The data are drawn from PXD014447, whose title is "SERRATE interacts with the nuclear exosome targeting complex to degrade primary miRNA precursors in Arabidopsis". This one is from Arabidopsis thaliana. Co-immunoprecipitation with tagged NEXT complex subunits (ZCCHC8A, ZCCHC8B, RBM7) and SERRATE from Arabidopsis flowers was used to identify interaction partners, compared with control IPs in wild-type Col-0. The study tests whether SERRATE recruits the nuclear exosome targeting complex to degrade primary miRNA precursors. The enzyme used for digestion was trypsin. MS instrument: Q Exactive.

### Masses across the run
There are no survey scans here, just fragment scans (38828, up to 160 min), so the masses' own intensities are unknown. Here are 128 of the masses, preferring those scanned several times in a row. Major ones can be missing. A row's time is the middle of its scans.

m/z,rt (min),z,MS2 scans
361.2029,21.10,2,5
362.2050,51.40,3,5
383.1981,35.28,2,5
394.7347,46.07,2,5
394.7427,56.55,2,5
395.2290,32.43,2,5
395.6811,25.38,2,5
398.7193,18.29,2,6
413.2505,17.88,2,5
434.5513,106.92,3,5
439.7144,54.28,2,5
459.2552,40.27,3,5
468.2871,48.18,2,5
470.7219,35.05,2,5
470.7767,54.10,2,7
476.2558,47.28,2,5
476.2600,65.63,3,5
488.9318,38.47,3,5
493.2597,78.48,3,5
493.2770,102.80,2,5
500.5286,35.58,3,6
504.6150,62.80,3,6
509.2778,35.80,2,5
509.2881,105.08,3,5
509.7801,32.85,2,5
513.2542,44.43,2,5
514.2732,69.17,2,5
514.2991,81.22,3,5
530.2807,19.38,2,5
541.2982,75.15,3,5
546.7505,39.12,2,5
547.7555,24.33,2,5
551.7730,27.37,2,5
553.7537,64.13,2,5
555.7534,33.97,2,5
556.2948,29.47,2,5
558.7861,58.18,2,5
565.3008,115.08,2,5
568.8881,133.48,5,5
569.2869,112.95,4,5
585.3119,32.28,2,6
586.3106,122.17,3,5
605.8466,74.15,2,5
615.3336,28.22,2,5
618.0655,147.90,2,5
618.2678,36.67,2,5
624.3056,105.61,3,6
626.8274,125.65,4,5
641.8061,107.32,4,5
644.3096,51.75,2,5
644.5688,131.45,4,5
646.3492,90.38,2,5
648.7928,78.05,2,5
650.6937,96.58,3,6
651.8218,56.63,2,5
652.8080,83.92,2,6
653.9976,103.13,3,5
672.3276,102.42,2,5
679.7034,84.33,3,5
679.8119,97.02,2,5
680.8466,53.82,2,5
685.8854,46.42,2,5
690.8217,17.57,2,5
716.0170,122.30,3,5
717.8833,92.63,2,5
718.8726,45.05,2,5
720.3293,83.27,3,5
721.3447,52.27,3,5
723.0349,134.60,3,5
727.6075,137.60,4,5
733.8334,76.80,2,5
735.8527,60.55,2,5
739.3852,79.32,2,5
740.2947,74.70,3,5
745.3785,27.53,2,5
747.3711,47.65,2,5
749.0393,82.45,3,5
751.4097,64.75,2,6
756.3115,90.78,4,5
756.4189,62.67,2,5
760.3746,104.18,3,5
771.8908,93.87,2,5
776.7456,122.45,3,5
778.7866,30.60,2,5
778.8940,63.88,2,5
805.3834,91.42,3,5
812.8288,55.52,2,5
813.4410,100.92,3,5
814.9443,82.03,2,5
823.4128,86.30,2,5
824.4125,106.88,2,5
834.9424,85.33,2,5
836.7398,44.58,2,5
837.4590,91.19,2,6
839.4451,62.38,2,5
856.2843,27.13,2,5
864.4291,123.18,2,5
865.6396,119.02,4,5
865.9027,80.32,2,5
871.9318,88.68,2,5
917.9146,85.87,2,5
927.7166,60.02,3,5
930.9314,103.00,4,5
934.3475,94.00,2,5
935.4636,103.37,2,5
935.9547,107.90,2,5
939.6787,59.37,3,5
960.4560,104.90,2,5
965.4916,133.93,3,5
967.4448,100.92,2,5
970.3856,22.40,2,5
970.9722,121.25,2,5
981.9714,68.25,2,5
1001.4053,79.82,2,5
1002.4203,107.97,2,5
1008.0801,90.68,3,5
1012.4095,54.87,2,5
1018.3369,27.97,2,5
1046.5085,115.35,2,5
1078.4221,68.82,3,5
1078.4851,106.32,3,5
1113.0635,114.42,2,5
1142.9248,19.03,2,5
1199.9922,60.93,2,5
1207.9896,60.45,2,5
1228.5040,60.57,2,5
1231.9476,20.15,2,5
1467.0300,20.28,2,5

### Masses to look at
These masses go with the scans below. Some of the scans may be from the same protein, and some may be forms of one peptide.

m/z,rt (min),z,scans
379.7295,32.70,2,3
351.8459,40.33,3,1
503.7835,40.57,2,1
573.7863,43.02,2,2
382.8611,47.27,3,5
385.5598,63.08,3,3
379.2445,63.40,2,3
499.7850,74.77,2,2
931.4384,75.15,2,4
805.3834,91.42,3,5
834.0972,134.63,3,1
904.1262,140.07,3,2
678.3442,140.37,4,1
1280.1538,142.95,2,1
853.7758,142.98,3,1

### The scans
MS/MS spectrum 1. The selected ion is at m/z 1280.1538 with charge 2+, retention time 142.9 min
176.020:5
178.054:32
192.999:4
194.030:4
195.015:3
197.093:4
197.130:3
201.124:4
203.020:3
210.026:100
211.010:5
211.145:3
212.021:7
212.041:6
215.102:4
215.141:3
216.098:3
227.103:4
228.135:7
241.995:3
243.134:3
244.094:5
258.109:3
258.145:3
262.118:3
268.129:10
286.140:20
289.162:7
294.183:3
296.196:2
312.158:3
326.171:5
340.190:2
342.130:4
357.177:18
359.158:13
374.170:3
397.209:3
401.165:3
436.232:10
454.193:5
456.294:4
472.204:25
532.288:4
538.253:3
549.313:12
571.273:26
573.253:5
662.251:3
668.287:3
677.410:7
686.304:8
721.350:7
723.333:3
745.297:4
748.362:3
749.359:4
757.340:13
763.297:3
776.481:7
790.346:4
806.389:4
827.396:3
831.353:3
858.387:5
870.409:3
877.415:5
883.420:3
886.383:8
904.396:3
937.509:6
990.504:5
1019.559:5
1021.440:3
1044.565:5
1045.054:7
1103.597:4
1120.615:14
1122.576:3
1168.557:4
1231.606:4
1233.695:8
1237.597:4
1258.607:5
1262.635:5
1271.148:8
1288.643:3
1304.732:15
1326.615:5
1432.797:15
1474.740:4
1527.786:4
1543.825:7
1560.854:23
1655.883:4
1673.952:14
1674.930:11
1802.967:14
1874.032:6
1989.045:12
Candidate: (ac)-ATAADVDAEIQQALTNEVKLFNR
Reliability: 99%
From: Small ribosomal subunit protein uS7y (RPS5B, P51427)
Annotated peaks: 197.093 is b2-H2O+ | 197.130 is int. LT-H2O | 215.102 is b2+ | 215.141 is int. LT | 216.098 is int. TN | 243.134 is int. EI | 244.094 is int. NE | 258.109 is int. AAD | 258.145 is a3+ | 262.118 is int. FN | 268.129 is b3-H2O+ | 286.140 is b3+ | 289.162 is y2+ | 357.177 is b4+ | 359.158 is int. TAAD | 401.165 is int. ADVD | 436.232 is y3+ | 454.193 is b5-H2O+ | 472.204 is b5+ | 532.288 is y4-NH3+ | 549.313 is y4+ | 571.273 is b6+ | 668.287 is b7-H2O+ | 677.410 is y5+ | 686.304 is b7+ | 757.340 is b8+ | 776.481 is y6+ | 858.387 is a9+ | 886.383 is b9+ | 937.509 is y16++ | 1019.559 is y8+ | 1044.565 is y18++ | 1103.597 is y9-NH3+ | 1120.615 is y9+ | 1233.695 is y10+ | 1271.148 is parent-H2O++ | 1304.732 is y11+ | 1326.615 is b13+ | 1432.797 is y12+ | 1543.825 is y13-NH3+ | 1560.854 is y13+ | 1673.952 is y14+ | 1802.967 is y15+ | 1874.032 is y16+ | 1989.045 is y17+

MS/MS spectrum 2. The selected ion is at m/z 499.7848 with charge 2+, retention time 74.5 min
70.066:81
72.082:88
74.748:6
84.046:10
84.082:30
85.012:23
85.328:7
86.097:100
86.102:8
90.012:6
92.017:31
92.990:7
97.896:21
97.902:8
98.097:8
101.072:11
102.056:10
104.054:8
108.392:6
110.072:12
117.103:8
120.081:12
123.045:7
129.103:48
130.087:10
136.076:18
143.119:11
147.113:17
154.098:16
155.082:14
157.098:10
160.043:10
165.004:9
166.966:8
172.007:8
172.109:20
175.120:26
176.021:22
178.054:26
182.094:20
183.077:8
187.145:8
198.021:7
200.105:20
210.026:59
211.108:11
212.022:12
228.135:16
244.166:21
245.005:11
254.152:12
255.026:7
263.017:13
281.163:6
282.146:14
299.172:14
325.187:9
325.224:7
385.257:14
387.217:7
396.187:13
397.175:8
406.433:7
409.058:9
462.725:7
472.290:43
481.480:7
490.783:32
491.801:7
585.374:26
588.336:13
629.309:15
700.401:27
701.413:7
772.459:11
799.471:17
Candidate: QAVDISPLR
Reliability: 99%
From: Small ribosomal subunit protein uS7y (RPS5B, P51427) (or a close relative)
Annotated peaks: 70.066 is P immonium | 72.082 is V immonium | 84.046 is Q-NH3 immonium | 86.097 is L/I immonium | 101.072 is a1+ | 172.109 is a2+ | 175.120 is y1+ | 182.094 is b2-H2O+ | 183.077 is b2-NH3+ | 200.105 is b2+ | 228.135 is y4-NH3++ | 281.163 is b3-H2O+ | 282.146 is b3-NH3+ | 299.172 is b3+ | 385.257 is y3+ | 396.187 is b4-H2O+ | 397.175 is b4-NH3+ | 472.290 is y4+ | 490.783 is parent-H2O++ | 585.374 is y5+ | 700.401 is y6+ | 799.471 is y7+

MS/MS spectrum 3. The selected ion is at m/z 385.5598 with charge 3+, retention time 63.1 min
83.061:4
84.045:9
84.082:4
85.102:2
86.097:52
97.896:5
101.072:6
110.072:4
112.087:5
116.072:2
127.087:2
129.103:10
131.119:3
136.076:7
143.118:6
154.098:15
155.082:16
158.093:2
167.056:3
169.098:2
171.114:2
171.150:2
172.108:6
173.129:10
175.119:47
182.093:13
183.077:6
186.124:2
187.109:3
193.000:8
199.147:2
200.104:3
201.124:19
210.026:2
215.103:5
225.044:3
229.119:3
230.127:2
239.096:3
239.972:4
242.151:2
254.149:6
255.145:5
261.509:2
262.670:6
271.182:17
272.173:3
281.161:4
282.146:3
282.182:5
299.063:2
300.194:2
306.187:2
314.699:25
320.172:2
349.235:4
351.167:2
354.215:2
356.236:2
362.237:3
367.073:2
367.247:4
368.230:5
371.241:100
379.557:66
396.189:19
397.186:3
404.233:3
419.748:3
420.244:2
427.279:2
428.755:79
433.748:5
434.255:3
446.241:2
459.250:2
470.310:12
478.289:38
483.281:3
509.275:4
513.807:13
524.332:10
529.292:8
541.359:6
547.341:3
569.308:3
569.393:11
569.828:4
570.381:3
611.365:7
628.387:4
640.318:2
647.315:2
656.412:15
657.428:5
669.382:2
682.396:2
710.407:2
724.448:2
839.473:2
Compared with scan 2, the neutral mass is about 156.10 Da heavier. The peaks in common include that scan's b2+ and y1+. Shifted by that mass: that scan's y3+ to 541.359 (y4+ here), y4+ to 628.387 (y5+ here).
Candidate: QAVDISPLRR
Reliability: 99%
From: Small ribosomal subunit protein uS7y (RPS5B, P51427) (or a close relative)
Annotated peaks: 84.045 is Q-NH3 immonium | 86.097 is L/I immonium | 101.072 is a1+ | 112.087 is R-NH3 immonium | 143.118 is int. AV-CO | 158.093 is y1-NH3+ | 171.114 is int. AV | 172.108 is a2+ | 173.129 is int. IS-CO | 175.119 is y1+ | 182.093 is b2-H2O+ | 183.077 is b2-NH3+ | 187.109 is int. VD-CO | 200.104 is b2+ | 201.124 is int. IS | 215.103 is int. VD | 229.119 is int. DI | 262.670 is y4-NH3++ | 271.182 is y4++ | 281.161 is b3-H2O+ | 282.146 is b3-NH3+ | 306.187 is y5-NH3++ | 314.699 is y5++ | 362.237 is y6-H2O++ | 367.247 is int. PLR | 371.241 is y6++ | 379.557 is parent-H2O+++ | 396.189 is b4-H2O+ | 419.748 is y7-H2O++ | 420.244 is y7-NH3++ | 427.279 is y3-NH3+ | 428.755 is y7++ | 478.289 is y8++ | 509.275 is b5-H2O+ | 513.807 is y9++ | 524.332 is y4-NH3+ | 541.359 is y4+ | 611.365 is y5-NH3+ | 628.387 is y5+ | 724.448 is y6-NH3+ | 839.473 is y7-NH3+
Likely also present: GKYPYIMRK [z=3] - 186.124 is b2+ | 434.255 is y3+ | 446.241 is b4+ | 547.341 is y4+ | 710.407 is y5+

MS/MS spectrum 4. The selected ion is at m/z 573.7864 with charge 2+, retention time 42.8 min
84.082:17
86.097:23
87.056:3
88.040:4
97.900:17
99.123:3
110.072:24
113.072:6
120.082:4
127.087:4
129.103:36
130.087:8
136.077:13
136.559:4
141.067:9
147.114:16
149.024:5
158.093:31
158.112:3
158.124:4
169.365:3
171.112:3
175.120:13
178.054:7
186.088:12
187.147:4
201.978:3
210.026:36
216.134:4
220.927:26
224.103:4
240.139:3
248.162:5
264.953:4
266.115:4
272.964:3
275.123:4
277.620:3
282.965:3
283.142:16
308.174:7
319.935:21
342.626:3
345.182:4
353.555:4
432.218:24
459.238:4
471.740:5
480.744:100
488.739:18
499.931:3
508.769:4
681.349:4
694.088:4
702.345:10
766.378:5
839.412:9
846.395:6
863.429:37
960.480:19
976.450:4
Candidate: VAHHFGTSYK
Reliability: 65%
Other candidates: NAPPEFQNTK at M+1 (15%); something unlisted (20%)
From: SH3 domain-containing protein 1 (SH3P1, Q9C865), if the peptide is right
Annotated peaks for the first candidate: 84.082 is K-NH3 immonium | 110.072 is H immonium | 120.082 is F immonium | 129.103 is y1-H2O+ | 130.087 is y1-NH3+ | 136.077 is Y immonium | 147.114 is y1+ | 171.112 is b2+ | 308.174 is b3+ | 488.739 is y8++ | 702.345 is y6+ | 839.412 is y7+ | 976.450 is y8+

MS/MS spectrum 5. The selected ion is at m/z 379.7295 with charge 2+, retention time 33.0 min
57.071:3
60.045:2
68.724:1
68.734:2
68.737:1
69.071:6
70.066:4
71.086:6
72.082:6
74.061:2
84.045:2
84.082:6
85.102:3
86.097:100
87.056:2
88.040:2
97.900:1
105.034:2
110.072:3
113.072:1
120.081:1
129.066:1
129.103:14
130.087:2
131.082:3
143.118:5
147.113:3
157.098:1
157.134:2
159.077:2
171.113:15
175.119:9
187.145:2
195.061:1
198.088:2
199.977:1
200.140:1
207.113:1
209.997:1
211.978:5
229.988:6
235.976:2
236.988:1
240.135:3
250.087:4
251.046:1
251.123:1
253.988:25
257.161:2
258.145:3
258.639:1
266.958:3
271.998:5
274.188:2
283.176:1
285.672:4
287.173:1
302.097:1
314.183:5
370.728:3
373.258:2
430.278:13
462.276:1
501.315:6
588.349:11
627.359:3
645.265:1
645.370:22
Candidate: IGSAGVVR
Reliability: 98%
From: Small ribosomal subunit protein uS7y (RPS5B, P51427) (or a close relative)
Annotated peaks: 60.045 is S immonium | 72.082 is V immonium | 86.097 is L/I immonium | 129.066 is int. AG | 129.103 is int. GV-CO | 131.082 is int. SA-CO | 143.118 is a2+ | 157.098 is int. GV | 159.077 is int. SA | 171.113 is b2+ | 175.119 is y1+ | 240.135 is b3-H2O+ | 257.161 is y2-NH3+ | 258.145 is b3+ | 274.188 is y2+ | 285.672 is y6-H2O++ | 314.183 is y7-H2O++ | 370.728 is parent-H2O++ | 373.258 is y3+ | 430.278 is y4+ | 501.315 is y5+ | 588.349 is y6+ | 627.359 is y7-H2O+ | 645.370 is y7+

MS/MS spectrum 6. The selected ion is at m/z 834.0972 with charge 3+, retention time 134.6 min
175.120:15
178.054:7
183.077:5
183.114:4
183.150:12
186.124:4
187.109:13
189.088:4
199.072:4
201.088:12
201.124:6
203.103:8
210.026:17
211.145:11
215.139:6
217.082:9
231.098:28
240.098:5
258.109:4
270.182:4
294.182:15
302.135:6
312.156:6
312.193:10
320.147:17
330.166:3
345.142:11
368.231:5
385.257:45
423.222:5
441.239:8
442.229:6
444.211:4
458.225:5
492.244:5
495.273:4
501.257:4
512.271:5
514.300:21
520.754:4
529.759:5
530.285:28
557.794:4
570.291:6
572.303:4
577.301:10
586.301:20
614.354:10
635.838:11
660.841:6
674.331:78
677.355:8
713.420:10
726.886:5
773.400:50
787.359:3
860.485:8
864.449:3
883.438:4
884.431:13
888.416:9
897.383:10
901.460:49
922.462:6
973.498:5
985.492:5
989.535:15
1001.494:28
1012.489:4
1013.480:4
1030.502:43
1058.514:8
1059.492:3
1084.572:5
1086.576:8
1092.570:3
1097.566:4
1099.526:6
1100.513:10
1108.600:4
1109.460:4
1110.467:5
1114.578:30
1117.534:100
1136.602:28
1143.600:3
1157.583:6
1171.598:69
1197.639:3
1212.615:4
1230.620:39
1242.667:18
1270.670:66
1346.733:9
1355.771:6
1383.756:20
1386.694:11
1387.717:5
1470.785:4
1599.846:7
Candidate: SVEGERETLLGVLSEQVC(cam)EPIR
Reliability: 99%
From: SH3 domain-containing protein 1 (SH3P1, Q9C865)
Annotated peaks: 175.120 is y1+ | 183.114 is int. LS-H2O | 183.150 is int. PI-CO | 187.109 is b2+ | 189.088 is int. SE-CO | 199.072 is int. SE-H2O | 201.124 is int. LS | 203.103 is int. ET-CO | 211.145 is int. PI | 217.082 is int. SE | 231.098 is int. ET | 240.098 is int. EQ-H2O | 258.109 is int. EQ | 270.182 is int. LGV | 312.156 is int. LSE-H2O | 330.166 is int. LSE | 345.142 is int. SEQ | 368.231 is y3-NH3+ | 385.257 is y3+ | 442.229 is y7-H2O++ | 444.211 is int. SEQV | 458.225 is int. LSEQ | 492.244 is b9-H2O++ | 514.300 is y4+ | 557.794 is b10++ | 577.301 is b11-H2O++ | 586.301 is b11++ | 635.838 is b12++ | 674.331 is y5+ | 726.886 is b14-H2O++ | 773.400 is y6+ | 787.359 is b7+ | 864.449 is b16++ | 884.431 is y7-NH3+ | 888.416 is b8+ | 901.460 is y7+ | 973.498 is a9+ | 985.492 is b18-NH3++ | 1001.494 is b9+ | 1012.489 is y8-H2O+ | 1013.480 is y8-NH3+ | 1030.502 is y8+ | 1058.514 is b19++ | 1086.576 is a10+ | 1099.526 is y9-H2O+ | 1100.513 is y9-NH3+ | 1114.578 is b10+ | 1117.534 is y9+ | 1143.600 is a11+ | 1157.583 is y20++ | 1171.598 is b11+ | 1212.615 is y10-H2O+ | 1230.620 is y10+ | 1242.667 is a12+ | 1270.670 is b12+ | 1383.756 is b13+ | 1470.785 is b14+
Likely also present: LTGKDVVFEFPITEA [z=2] - 215.139 is b2+ | 320.147 is y3+ | 530.285 is y5+ | 614.354 is b6+ | 677.355 is y6+ | 713.420 is b7+ | 989.535 is b9+ | 1136.602 is b10+ | 1346.733 is b12+

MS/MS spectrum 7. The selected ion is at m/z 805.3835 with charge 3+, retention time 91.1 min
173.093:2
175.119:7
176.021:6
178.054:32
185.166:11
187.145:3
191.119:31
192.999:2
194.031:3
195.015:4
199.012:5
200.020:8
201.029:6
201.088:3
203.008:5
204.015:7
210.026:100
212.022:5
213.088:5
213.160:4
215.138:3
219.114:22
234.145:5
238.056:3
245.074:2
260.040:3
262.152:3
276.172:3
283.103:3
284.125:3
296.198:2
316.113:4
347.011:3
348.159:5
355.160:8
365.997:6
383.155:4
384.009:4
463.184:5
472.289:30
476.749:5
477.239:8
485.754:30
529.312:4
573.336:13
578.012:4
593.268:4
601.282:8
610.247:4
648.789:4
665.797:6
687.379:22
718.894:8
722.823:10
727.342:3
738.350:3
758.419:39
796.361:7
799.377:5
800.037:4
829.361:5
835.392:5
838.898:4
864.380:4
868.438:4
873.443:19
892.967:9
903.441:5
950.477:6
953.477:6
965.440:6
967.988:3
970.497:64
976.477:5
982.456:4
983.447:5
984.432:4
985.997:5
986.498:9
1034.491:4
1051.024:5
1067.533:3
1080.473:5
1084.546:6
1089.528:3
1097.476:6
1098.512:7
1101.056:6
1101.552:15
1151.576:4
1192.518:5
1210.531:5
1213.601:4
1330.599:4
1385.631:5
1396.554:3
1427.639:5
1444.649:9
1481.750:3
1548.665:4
Candidate: FAEDFKKYGDENPDANTPLSR
Reliability: 99%
From: SH3 domain-containing protein 1 (SH3P1, Q9C865)
Annotated peaks: 173.093 is int. AE-CO | 175.119 is y1+ | 191.119 is a2+ | 201.088 is int. AE | 213.088 is int. PD | 219.114 is b2+ | 262.152 is y2+ | 276.172 is int. FK | 284.125 is int. PDA | 316.113 is int. AED | 348.159 is b3+ | 463.184 is b4+ | 472.289 is y4+ | 476.749 is y9-H2O++ | 477.239 is y9-NH3++ | 485.754 is y9++ | 573.336 is y5+ | 601.282 is b10++ | 610.247 is b5+ | 665.797 is b11++ | 687.379 is y6+ | 722.823 is b12++ | 738.350 is b6+ | 758.419 is y7+ | 799.377 is parent-H2O+++ | 838.898 is y15++ | 864.380 is b15++ | 873.443 is y8+ | 953.477 is y9-NH3+ | 970.497 is y9+ | 976.477 is y17++ | 1084.546 is y10+ | 1098.512 is y19++ | 1330.599 is b11+ | 1385.631 is y13+ | 1444.649 is b12+

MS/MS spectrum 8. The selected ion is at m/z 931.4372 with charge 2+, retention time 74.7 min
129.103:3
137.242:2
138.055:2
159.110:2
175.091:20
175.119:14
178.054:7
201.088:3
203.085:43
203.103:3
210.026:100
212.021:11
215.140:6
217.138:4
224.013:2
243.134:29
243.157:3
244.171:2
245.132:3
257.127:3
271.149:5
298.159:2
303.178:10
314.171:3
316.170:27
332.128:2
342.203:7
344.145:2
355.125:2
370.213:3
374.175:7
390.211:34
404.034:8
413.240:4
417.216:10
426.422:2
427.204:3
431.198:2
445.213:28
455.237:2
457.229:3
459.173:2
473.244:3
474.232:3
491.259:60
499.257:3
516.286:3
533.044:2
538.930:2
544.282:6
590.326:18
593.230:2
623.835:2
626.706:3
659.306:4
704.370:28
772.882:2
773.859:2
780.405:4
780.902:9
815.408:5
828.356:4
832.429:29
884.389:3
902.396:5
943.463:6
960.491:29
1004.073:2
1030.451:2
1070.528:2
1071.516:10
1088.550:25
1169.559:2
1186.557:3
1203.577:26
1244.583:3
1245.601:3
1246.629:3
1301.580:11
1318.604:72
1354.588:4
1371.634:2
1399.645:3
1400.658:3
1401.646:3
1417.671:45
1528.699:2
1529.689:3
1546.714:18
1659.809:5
Candidate: AMLEVDDQQQNVTSQR
Reliability: 99%
From: SH3 domain-containing protein 1 (SH3P1, Q9C865)
Annotated peaks: 175.091 is a2+ | 175.119 is y1+ | 203.085 is b2+ | 215.140 is int. LE-CO | 217.138 is int. ML-CO | 243.134 is int. LE | 245.132 is int. ML | 257.127 is int. QQ | 298.159 is b3-H2O+ | 303.178 is y2+ | 316.170 is b3+ | 342.203 is int. LEV | 344.145 is int. EVD | 374.175 is int. MLE | 390.211 is y3+ | 417.216 is a4+ | 427.204 is b4-H2O+ | 445.213 is b4+ | 457.229 is int. LEVD | 459.173 is int. EVDD | 473.244 is y4-H2O+ | 474.232 is y4-NH3+ | 491.259 is y4+ | 516.286 is a5+ | 544.282 is b5+ | 590.326 is y5+ | 659.306 is b6+ | 704.370 is y6+ | 773.859 is y13++ | 815.408 is y7-NH3+ | 832.429 is y7+ | 884.389 is b8-H2O+ | 902.396 is b8+ | 943.463 is y8-NH3+ | 960.491 is y8+ | 1030.451 is b9+ | 1070.528 is y9-H2O+ | 1071.516 is y9-NH3+ | 1088.550 is y9+ | 1186.557 is y10-NH3+ | 1203.577 is y10+ | 1301.580 is y11-NH3+ | 1318.604 is y11+ | 1354.588 is b12-NH3+ | 1371.634 is b12+ | 1417.671 is y12+ | 1528.699 is y13-H2O+ | 1529.689 is y13-NH3+ | 1546.714 is y13+ | 1659.809 is y14+

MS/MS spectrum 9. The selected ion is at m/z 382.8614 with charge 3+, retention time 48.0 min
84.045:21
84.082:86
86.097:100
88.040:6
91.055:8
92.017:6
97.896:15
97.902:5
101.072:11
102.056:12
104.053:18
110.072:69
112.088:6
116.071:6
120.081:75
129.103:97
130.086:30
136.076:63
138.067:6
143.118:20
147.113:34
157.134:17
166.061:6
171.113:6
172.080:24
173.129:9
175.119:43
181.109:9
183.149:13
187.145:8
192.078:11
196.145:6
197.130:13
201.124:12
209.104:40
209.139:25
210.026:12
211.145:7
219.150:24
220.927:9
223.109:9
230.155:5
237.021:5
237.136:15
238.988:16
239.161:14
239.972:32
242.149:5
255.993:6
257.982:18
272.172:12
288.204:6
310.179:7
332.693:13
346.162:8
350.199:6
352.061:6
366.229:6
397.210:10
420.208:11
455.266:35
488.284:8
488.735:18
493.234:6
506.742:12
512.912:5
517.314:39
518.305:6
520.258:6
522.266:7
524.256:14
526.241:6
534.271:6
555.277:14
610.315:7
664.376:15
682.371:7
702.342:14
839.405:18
Candidate: VAHHFGTSYK
Reliability: 99%
From: SH3 domain-containing protein 1 (SH3P1, Q9C865)
Annotated peaks: 84.082 is K-NH3 immonium | 110.072 is H immonium | 120.081 is F immonium | 129.103 is y1-H2O+ | 130.086 is y1-NH3+ | 136.076 is Y immonium | 143.118 is a2+ | 147.113 is y1+ | 171.113 is b2+ | 310.179 is y2+ | 346.162 is int. AHH | 397.210 is y3+ | 420.208 is y7++ | 488.735 is y8++ | 493.234 is int. AHHF | 524.256 is y9++ | 555.277 is y5+ | 702.342 is y6+ | 839.405 is y7+

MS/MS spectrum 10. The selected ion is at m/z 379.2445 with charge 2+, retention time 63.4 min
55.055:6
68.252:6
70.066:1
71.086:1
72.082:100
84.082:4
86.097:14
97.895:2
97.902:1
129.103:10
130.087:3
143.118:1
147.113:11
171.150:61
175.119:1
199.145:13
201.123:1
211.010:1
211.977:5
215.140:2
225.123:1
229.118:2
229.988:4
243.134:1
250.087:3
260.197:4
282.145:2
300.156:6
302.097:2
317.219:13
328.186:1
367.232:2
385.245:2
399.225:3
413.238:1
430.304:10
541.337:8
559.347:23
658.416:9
Candidate: VVEIGLK
Reliability: 99%
From: SH3 domain-containing protein 1 (SH3P1, Q9C865)
Annotated peaks: 72.082 is V immonium | 84.082 is K-NH3 immonium | 86.097 is L/I immonium | 129.103 is y1-H2O+ | 130.087 is y1-NH3+ | 147.113 is y1+ | 171.150 is a2+ | 199.145 is b2+ | 201.123 is int. VE-CO | 215.140 is int. EI-CO | 225.123 is int. EI-H2O | 229.118 is int. VE | 243.134 is int. EI | 260.197 is y2+ | 282.145 is int. EIG-H2O | 300.156 is int. EIG | 317.219 is y3+ | 328.186 is b3+ | 399.225 is int. VEIG | 413.238 is int. EIGL | 430.304 is y4+ | 541.337 is y5-H2O+ | 559.347 is y5+ | 658.416 is y6+

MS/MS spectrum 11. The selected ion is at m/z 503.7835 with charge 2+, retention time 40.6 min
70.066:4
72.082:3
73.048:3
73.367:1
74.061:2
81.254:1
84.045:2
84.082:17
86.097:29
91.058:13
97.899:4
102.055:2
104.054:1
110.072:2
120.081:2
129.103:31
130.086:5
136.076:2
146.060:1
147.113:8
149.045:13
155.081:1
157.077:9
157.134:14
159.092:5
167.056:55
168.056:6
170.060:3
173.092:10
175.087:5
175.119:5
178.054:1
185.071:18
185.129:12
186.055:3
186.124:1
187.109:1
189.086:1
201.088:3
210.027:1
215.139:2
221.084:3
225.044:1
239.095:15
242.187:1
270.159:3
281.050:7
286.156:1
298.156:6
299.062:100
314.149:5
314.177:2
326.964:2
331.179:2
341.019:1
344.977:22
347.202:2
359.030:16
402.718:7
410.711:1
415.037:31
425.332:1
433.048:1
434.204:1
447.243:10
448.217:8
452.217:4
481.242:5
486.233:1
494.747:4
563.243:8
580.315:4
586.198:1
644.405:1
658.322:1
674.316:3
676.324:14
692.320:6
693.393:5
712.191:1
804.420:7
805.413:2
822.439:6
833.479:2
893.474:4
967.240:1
Candidate: LAELKSSMK
Reliability: 99%
From: SH3 domain-containing protein 1 (SH3P1, Q9C865)
Annotated peaks: 84.045 is E-H2O immonium | 84.082 is K-NH3 immonium | 86.097 is L/I immonium | 102.055 is E immonium | 104.054 is M immonium | 129.103 is y1-H2O+ | 130.086 is y1-NH3+ | 147.113 is y1+ | 157.134 is a2+ | 185.129 is b2+ | 347.202 is y6++ | 402.718 is y7-H2O++ | 434.204 is y4-H2O+ | 447.243 is y8++ | 452.217 is y4+ | 580.315 is y5+ | 693.393 is y6+ | 804.420 is y7-H2O+ | 805.413 is y7-NH3+ | 822.439 is y7+ | 893.474 is y8+

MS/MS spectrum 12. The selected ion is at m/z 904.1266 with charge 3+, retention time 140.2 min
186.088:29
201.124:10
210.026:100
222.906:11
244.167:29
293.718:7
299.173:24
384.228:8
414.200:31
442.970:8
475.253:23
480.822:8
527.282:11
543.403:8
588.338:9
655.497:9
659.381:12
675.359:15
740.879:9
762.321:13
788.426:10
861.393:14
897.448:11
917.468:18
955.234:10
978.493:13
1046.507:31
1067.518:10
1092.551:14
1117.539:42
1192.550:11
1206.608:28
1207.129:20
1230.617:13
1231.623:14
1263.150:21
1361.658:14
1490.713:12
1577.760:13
Candidate: NALDILDKLHSEMIAEEEAIGSSPK
Reliability: 99%
From: SH3 domain-containing protein 1 (SH3P1, Q9C865)
Annotated peaks: 186.088 is b2+ | 244.167 is y2+ | 299.173 is b3+ | 414.200 is b4+ | 475.253 is y5+ | 527.282 is b5+ | 588.338 is y6+ | 659.381 is y7+ | 675.359 is b12++ | 740.879 is b13++ | 788.426 is y8+ | 917.468 is y9+ | 978.493 is y18++ | 1046.507 is y10+ | 1092.551 is y20++ | 1117.539 is y11+ | 1206.608 is y22++ | 1230.617 is y12+ | 1231.623 is y12+ isotope | 1263.150 is y23++ | 1361.658 is y13+ | 1490.713 is y14+ | 1577.760 is y15+

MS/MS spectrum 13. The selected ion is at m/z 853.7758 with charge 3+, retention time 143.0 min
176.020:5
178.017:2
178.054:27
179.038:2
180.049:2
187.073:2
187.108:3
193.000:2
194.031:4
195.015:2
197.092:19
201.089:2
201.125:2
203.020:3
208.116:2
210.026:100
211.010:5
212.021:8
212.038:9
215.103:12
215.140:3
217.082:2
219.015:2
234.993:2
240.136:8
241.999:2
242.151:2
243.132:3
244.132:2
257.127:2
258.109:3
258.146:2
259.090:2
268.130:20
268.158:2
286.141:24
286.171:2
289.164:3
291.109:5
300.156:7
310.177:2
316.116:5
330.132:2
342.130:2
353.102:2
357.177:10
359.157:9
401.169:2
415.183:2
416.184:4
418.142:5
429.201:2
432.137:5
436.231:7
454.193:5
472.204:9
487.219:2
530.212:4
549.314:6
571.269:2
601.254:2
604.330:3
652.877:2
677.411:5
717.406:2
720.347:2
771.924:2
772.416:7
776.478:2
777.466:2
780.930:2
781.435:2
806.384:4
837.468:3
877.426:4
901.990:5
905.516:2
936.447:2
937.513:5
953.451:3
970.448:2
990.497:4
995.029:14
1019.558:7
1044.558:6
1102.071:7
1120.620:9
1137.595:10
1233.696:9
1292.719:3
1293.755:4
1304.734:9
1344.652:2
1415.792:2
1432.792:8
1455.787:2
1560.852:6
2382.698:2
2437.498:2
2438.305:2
The same neutral mass as scan 1, at another charge and at about the same time. The peaks in common include scan 1's y8+, y9+, y10+, y11+, y12+, y13+, y16++ and y18++.
Candidate: (ac)-ATAADVDAEIQQALTNEVKLFNR
Reliability: 99%
From: Small ribosomal subunit protein uS7y (RPS5B, P51427)
Annotated peaks: 187.073 is int. AD | 187.108 is a2+ | 197.092 is b2-H2O+ | 201.089 is int. AE | 215.103 is b2+ | 215.140 is int. LT | 242.151 is int. IQ | 243.132 is int. EI | 257.127 is int. QQ | 258.109 is int. AAD | 258.146 is a3+ | 268.130 is b3-H2O+ | 286.141 is b3+ | 289.164 is y2+ | 316.116 is int. DAE | 330.132 is int. DVD | 357.177 is b4+ | 359.157 is int. TAAD | 401.169 is int. ADVD | 415.183 is int. VDAE | 429.201 is int. DAEI | 436.231 is y3+ | 454.193 is b5-H2O+ | 472.204 is b5+ | 549.314 is y4+ | 571.269 is b6+ | 652.877 is y11++ | 677.411 is y5+ | 771.924 is y13-H2O++ | 772.416 is y13-NH3++ | 776.478 is y6+ | 780.930 is y13++ | 781.435 is y13++ isotope | 837.468 is y14++ | 901.990 is y15++ | 905.516 is y7+ | 937.513 is y16++ | 995.029 is y17++ | 1019.558 is y8+ | 1044.558 is y18++ | 1102.071 is y19++ | 1120.620 is y9+ | 1137.595 is y20++ | 1233.696 is y10+ | 1304.734 is y11+ | 1432.792 is y12+ | 1560.852 is y13+

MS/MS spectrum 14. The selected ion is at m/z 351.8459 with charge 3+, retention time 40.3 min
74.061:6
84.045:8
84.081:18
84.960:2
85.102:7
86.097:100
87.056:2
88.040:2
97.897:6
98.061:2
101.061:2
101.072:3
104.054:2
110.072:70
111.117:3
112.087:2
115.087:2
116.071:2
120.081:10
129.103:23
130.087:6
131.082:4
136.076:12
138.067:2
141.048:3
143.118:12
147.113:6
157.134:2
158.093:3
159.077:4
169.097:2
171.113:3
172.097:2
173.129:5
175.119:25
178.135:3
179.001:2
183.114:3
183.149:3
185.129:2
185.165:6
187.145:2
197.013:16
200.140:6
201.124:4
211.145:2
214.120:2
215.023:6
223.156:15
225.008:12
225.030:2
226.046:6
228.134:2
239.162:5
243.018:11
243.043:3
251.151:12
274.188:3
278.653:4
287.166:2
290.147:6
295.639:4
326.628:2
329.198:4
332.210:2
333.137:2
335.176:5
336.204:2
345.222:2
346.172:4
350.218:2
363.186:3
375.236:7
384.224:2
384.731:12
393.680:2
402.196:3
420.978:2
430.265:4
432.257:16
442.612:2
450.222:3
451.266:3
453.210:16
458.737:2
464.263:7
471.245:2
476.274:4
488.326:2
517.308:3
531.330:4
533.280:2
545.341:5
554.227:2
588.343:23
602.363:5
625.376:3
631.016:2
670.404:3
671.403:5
Candidate: HLVNHYDR
Reliability: 99%
From: SH3 domain-containing protein 1 (SH3P1, Q9C865)
Annotated peaks: 86.097 is L/I immonium | 87.056 is N immonium | 88.040 is D immonium | 110.072 is H immonium | 112.087 is R-NH3 immonium | 136.076 is Y immonium | 158.093 is y1-NH3+ | 175.119 is y1+ | 214.120 is int. VN | 223.156 is a2+ | 251.151 is b2+ | 290.147 is y2+ | 295.639 is y4++ | 332.210 is b3-H2O+ | 346.172 is parent-NH3+++ | 350.218 is b3+ | 393.680 is y6-NH3++ | 402.196 is y6++ | 450.222 is y7-NH3++ | 453.210 is y3+ | 458.737 is y7++ | 464.263 is b4+

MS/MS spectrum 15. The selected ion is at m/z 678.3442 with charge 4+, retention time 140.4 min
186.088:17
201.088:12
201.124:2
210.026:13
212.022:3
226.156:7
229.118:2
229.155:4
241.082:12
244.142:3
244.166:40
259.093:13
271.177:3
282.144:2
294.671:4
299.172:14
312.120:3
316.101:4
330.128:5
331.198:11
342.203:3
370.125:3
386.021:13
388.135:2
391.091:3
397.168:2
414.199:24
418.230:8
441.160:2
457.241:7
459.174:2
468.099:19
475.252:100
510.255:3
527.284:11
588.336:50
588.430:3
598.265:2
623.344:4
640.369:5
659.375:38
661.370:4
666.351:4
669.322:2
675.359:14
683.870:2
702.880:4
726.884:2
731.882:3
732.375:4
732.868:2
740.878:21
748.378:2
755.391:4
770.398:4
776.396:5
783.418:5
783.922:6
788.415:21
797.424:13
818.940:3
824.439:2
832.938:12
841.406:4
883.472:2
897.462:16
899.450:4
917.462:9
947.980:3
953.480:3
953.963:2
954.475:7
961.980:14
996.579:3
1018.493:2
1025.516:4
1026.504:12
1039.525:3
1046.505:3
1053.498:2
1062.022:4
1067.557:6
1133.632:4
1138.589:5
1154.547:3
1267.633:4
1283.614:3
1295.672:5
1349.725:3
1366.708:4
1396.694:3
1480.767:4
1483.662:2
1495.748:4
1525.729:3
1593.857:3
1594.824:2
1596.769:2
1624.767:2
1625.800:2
Same neutral mass as scan 12, in a different charge state and at about the same time. The peaks in common include scan 12's b13++, y2+, y5+, y6+, y7+, y8+, y9+ and y10+.
Candidate: NALDILDKLHSEMIAEEEAIGSSPK
Reliability: 99%
From: SH3 domain-containing protein 1 (SH3P1, Q9C865)
Annotated peaks: 186.088 is b2+ | 201.088 is int. AE | 201.124 is int. LD-CO | 226.156 is y2-H2O+ | 229.118 is int. LD | 241.082 is int. EE-H2O | 244.166 is y2+ | 259.093 is int. EE | 271.177 is a3+ | 282.144 is b3-NH3+ | 294.671 is y6++ | 299.172 is b3+ | 312.120 is int. AEE-H2O | 330.128 is int. AEE | 331.198 is y3+ | 342.203 is int. LDI | 370.125 is int. EEE-H2O | 388.135 is int. EEE | 397.168 is b4-NH3+ | 414.199 is b4+ | 418.230 is y4+ | 457.241 is y5-H2O+ | 459.174 is int. AEEE | 475.252 is y5+ | 510.255 is b5-NH3+ | 527.284 is b5+ | 588.336 is y6+ | 623.344 is b6-NH3+ | 640.369 is b6+ | 659.375 is y7+ | 666.351 is b12-H2O++ | 675.359 is b12++ | 740.878 is b13++ | 755.391 is b7+ | 770.398 is y8-H2O+ | 788.415 is y8+ | 797.424 is b14++ | 832.938 is b15++ | 897.462 is b16++ | 899.450 is y9-H2O+ | 917.462 is y9+ | 961.980 is b17++ | 996.579 is b9+ | 1026.504 is b18++ | 1046.505 is y10+ | 1053.498 is b19-NH3++ | 1062.022 is b19++ | 1133.632 is b10+

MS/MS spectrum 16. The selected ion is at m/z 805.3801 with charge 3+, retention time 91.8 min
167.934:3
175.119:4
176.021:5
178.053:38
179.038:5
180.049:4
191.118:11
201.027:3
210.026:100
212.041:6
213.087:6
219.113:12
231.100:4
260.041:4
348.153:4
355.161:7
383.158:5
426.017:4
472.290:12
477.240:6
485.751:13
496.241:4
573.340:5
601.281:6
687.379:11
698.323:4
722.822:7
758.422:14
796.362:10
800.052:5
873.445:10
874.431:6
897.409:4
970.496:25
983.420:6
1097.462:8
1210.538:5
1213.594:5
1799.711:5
Same precursor as scan 7. Recurring here: scan 7's y1+, y4+, y5+, y6+, y7+, y8+, y9+ and y9++.
Candidate: FAEDFKKYGDENPDANTPLSR
Reliability: 99%
From: SH3 domain-containing protein 1 (SH3P1, Q9C865)
Annotated peaks: 175.119 is y1+ | 191.118 is a2+ | 219.113 is b2+ | 348.153 is b3+ | 472.290 is y4+ | 477.240 is y9-NH3++ | 485.751 is y9++ | 573.340 is y5+ | 601.281 is b10++ | 687.379 is y6+ | 722.822 is b12++ | 758.422 is y7+ | 873.445 is y8+ | 970.496 is y9+ | 1213.594 is y11+

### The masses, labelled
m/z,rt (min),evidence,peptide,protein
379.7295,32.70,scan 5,IGSAGVVR,RPS5B (or a close relative)
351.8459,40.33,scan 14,HLVNHYDR,SH3P1
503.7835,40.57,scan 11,LAELKSSMK,SH3P1
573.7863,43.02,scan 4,VAHHFGTSYK (uncertain),"SH3P1, if the peptide is right"
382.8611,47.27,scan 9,VAHHFGTSYK,SH3P1
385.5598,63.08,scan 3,QAVDISPLRR,RPS5B (or a close relative)
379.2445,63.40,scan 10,VVEIGLK,SH3P1
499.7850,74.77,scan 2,QAVDISPLR,RPS5B (or a close relative)
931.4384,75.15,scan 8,AMLEVDDQQQNVTSQR,SH3P1
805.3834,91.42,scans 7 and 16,FAEDFKKYGDENPDANTPLSR,SH3P1
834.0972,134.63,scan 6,SVEGERETLLGVLSEQVC(cam)EPIR,SH3P1
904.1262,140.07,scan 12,NALDILDKLHSEMIAEEEAIGSSPK,SH3P1
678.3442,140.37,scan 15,NALDILDKLHSEMIAEEEAIGSSPK,SH3P1
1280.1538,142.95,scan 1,(ac)-ATAADVDAEIQQALTNEVKLFNR,RPS5B
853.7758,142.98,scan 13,(ac)-ATAADVDAEIQQALTNEVKLFNR,RPS5B

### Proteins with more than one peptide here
- Scans 1, 2, 3, 5 and 13: 4 peptides of Small ribosomal subunit protein uS7y (RPS5B, P51427). These scans cover residues 2-24, 131-138 and 140-149 of its 207 residues. 3 of the peptides could also come from a close relative.
- Scans 6, 7, 8, 9, 10, 11, 12, 14, 15 and 16: 8 peptides of SH3 domain-containing protein 1 (SH3P1, Q9C865). These scans cover residues 78-137, 150-157, 196-204, 213-228 and 242-266 of its 439 residues. Scan 4 may belong here too.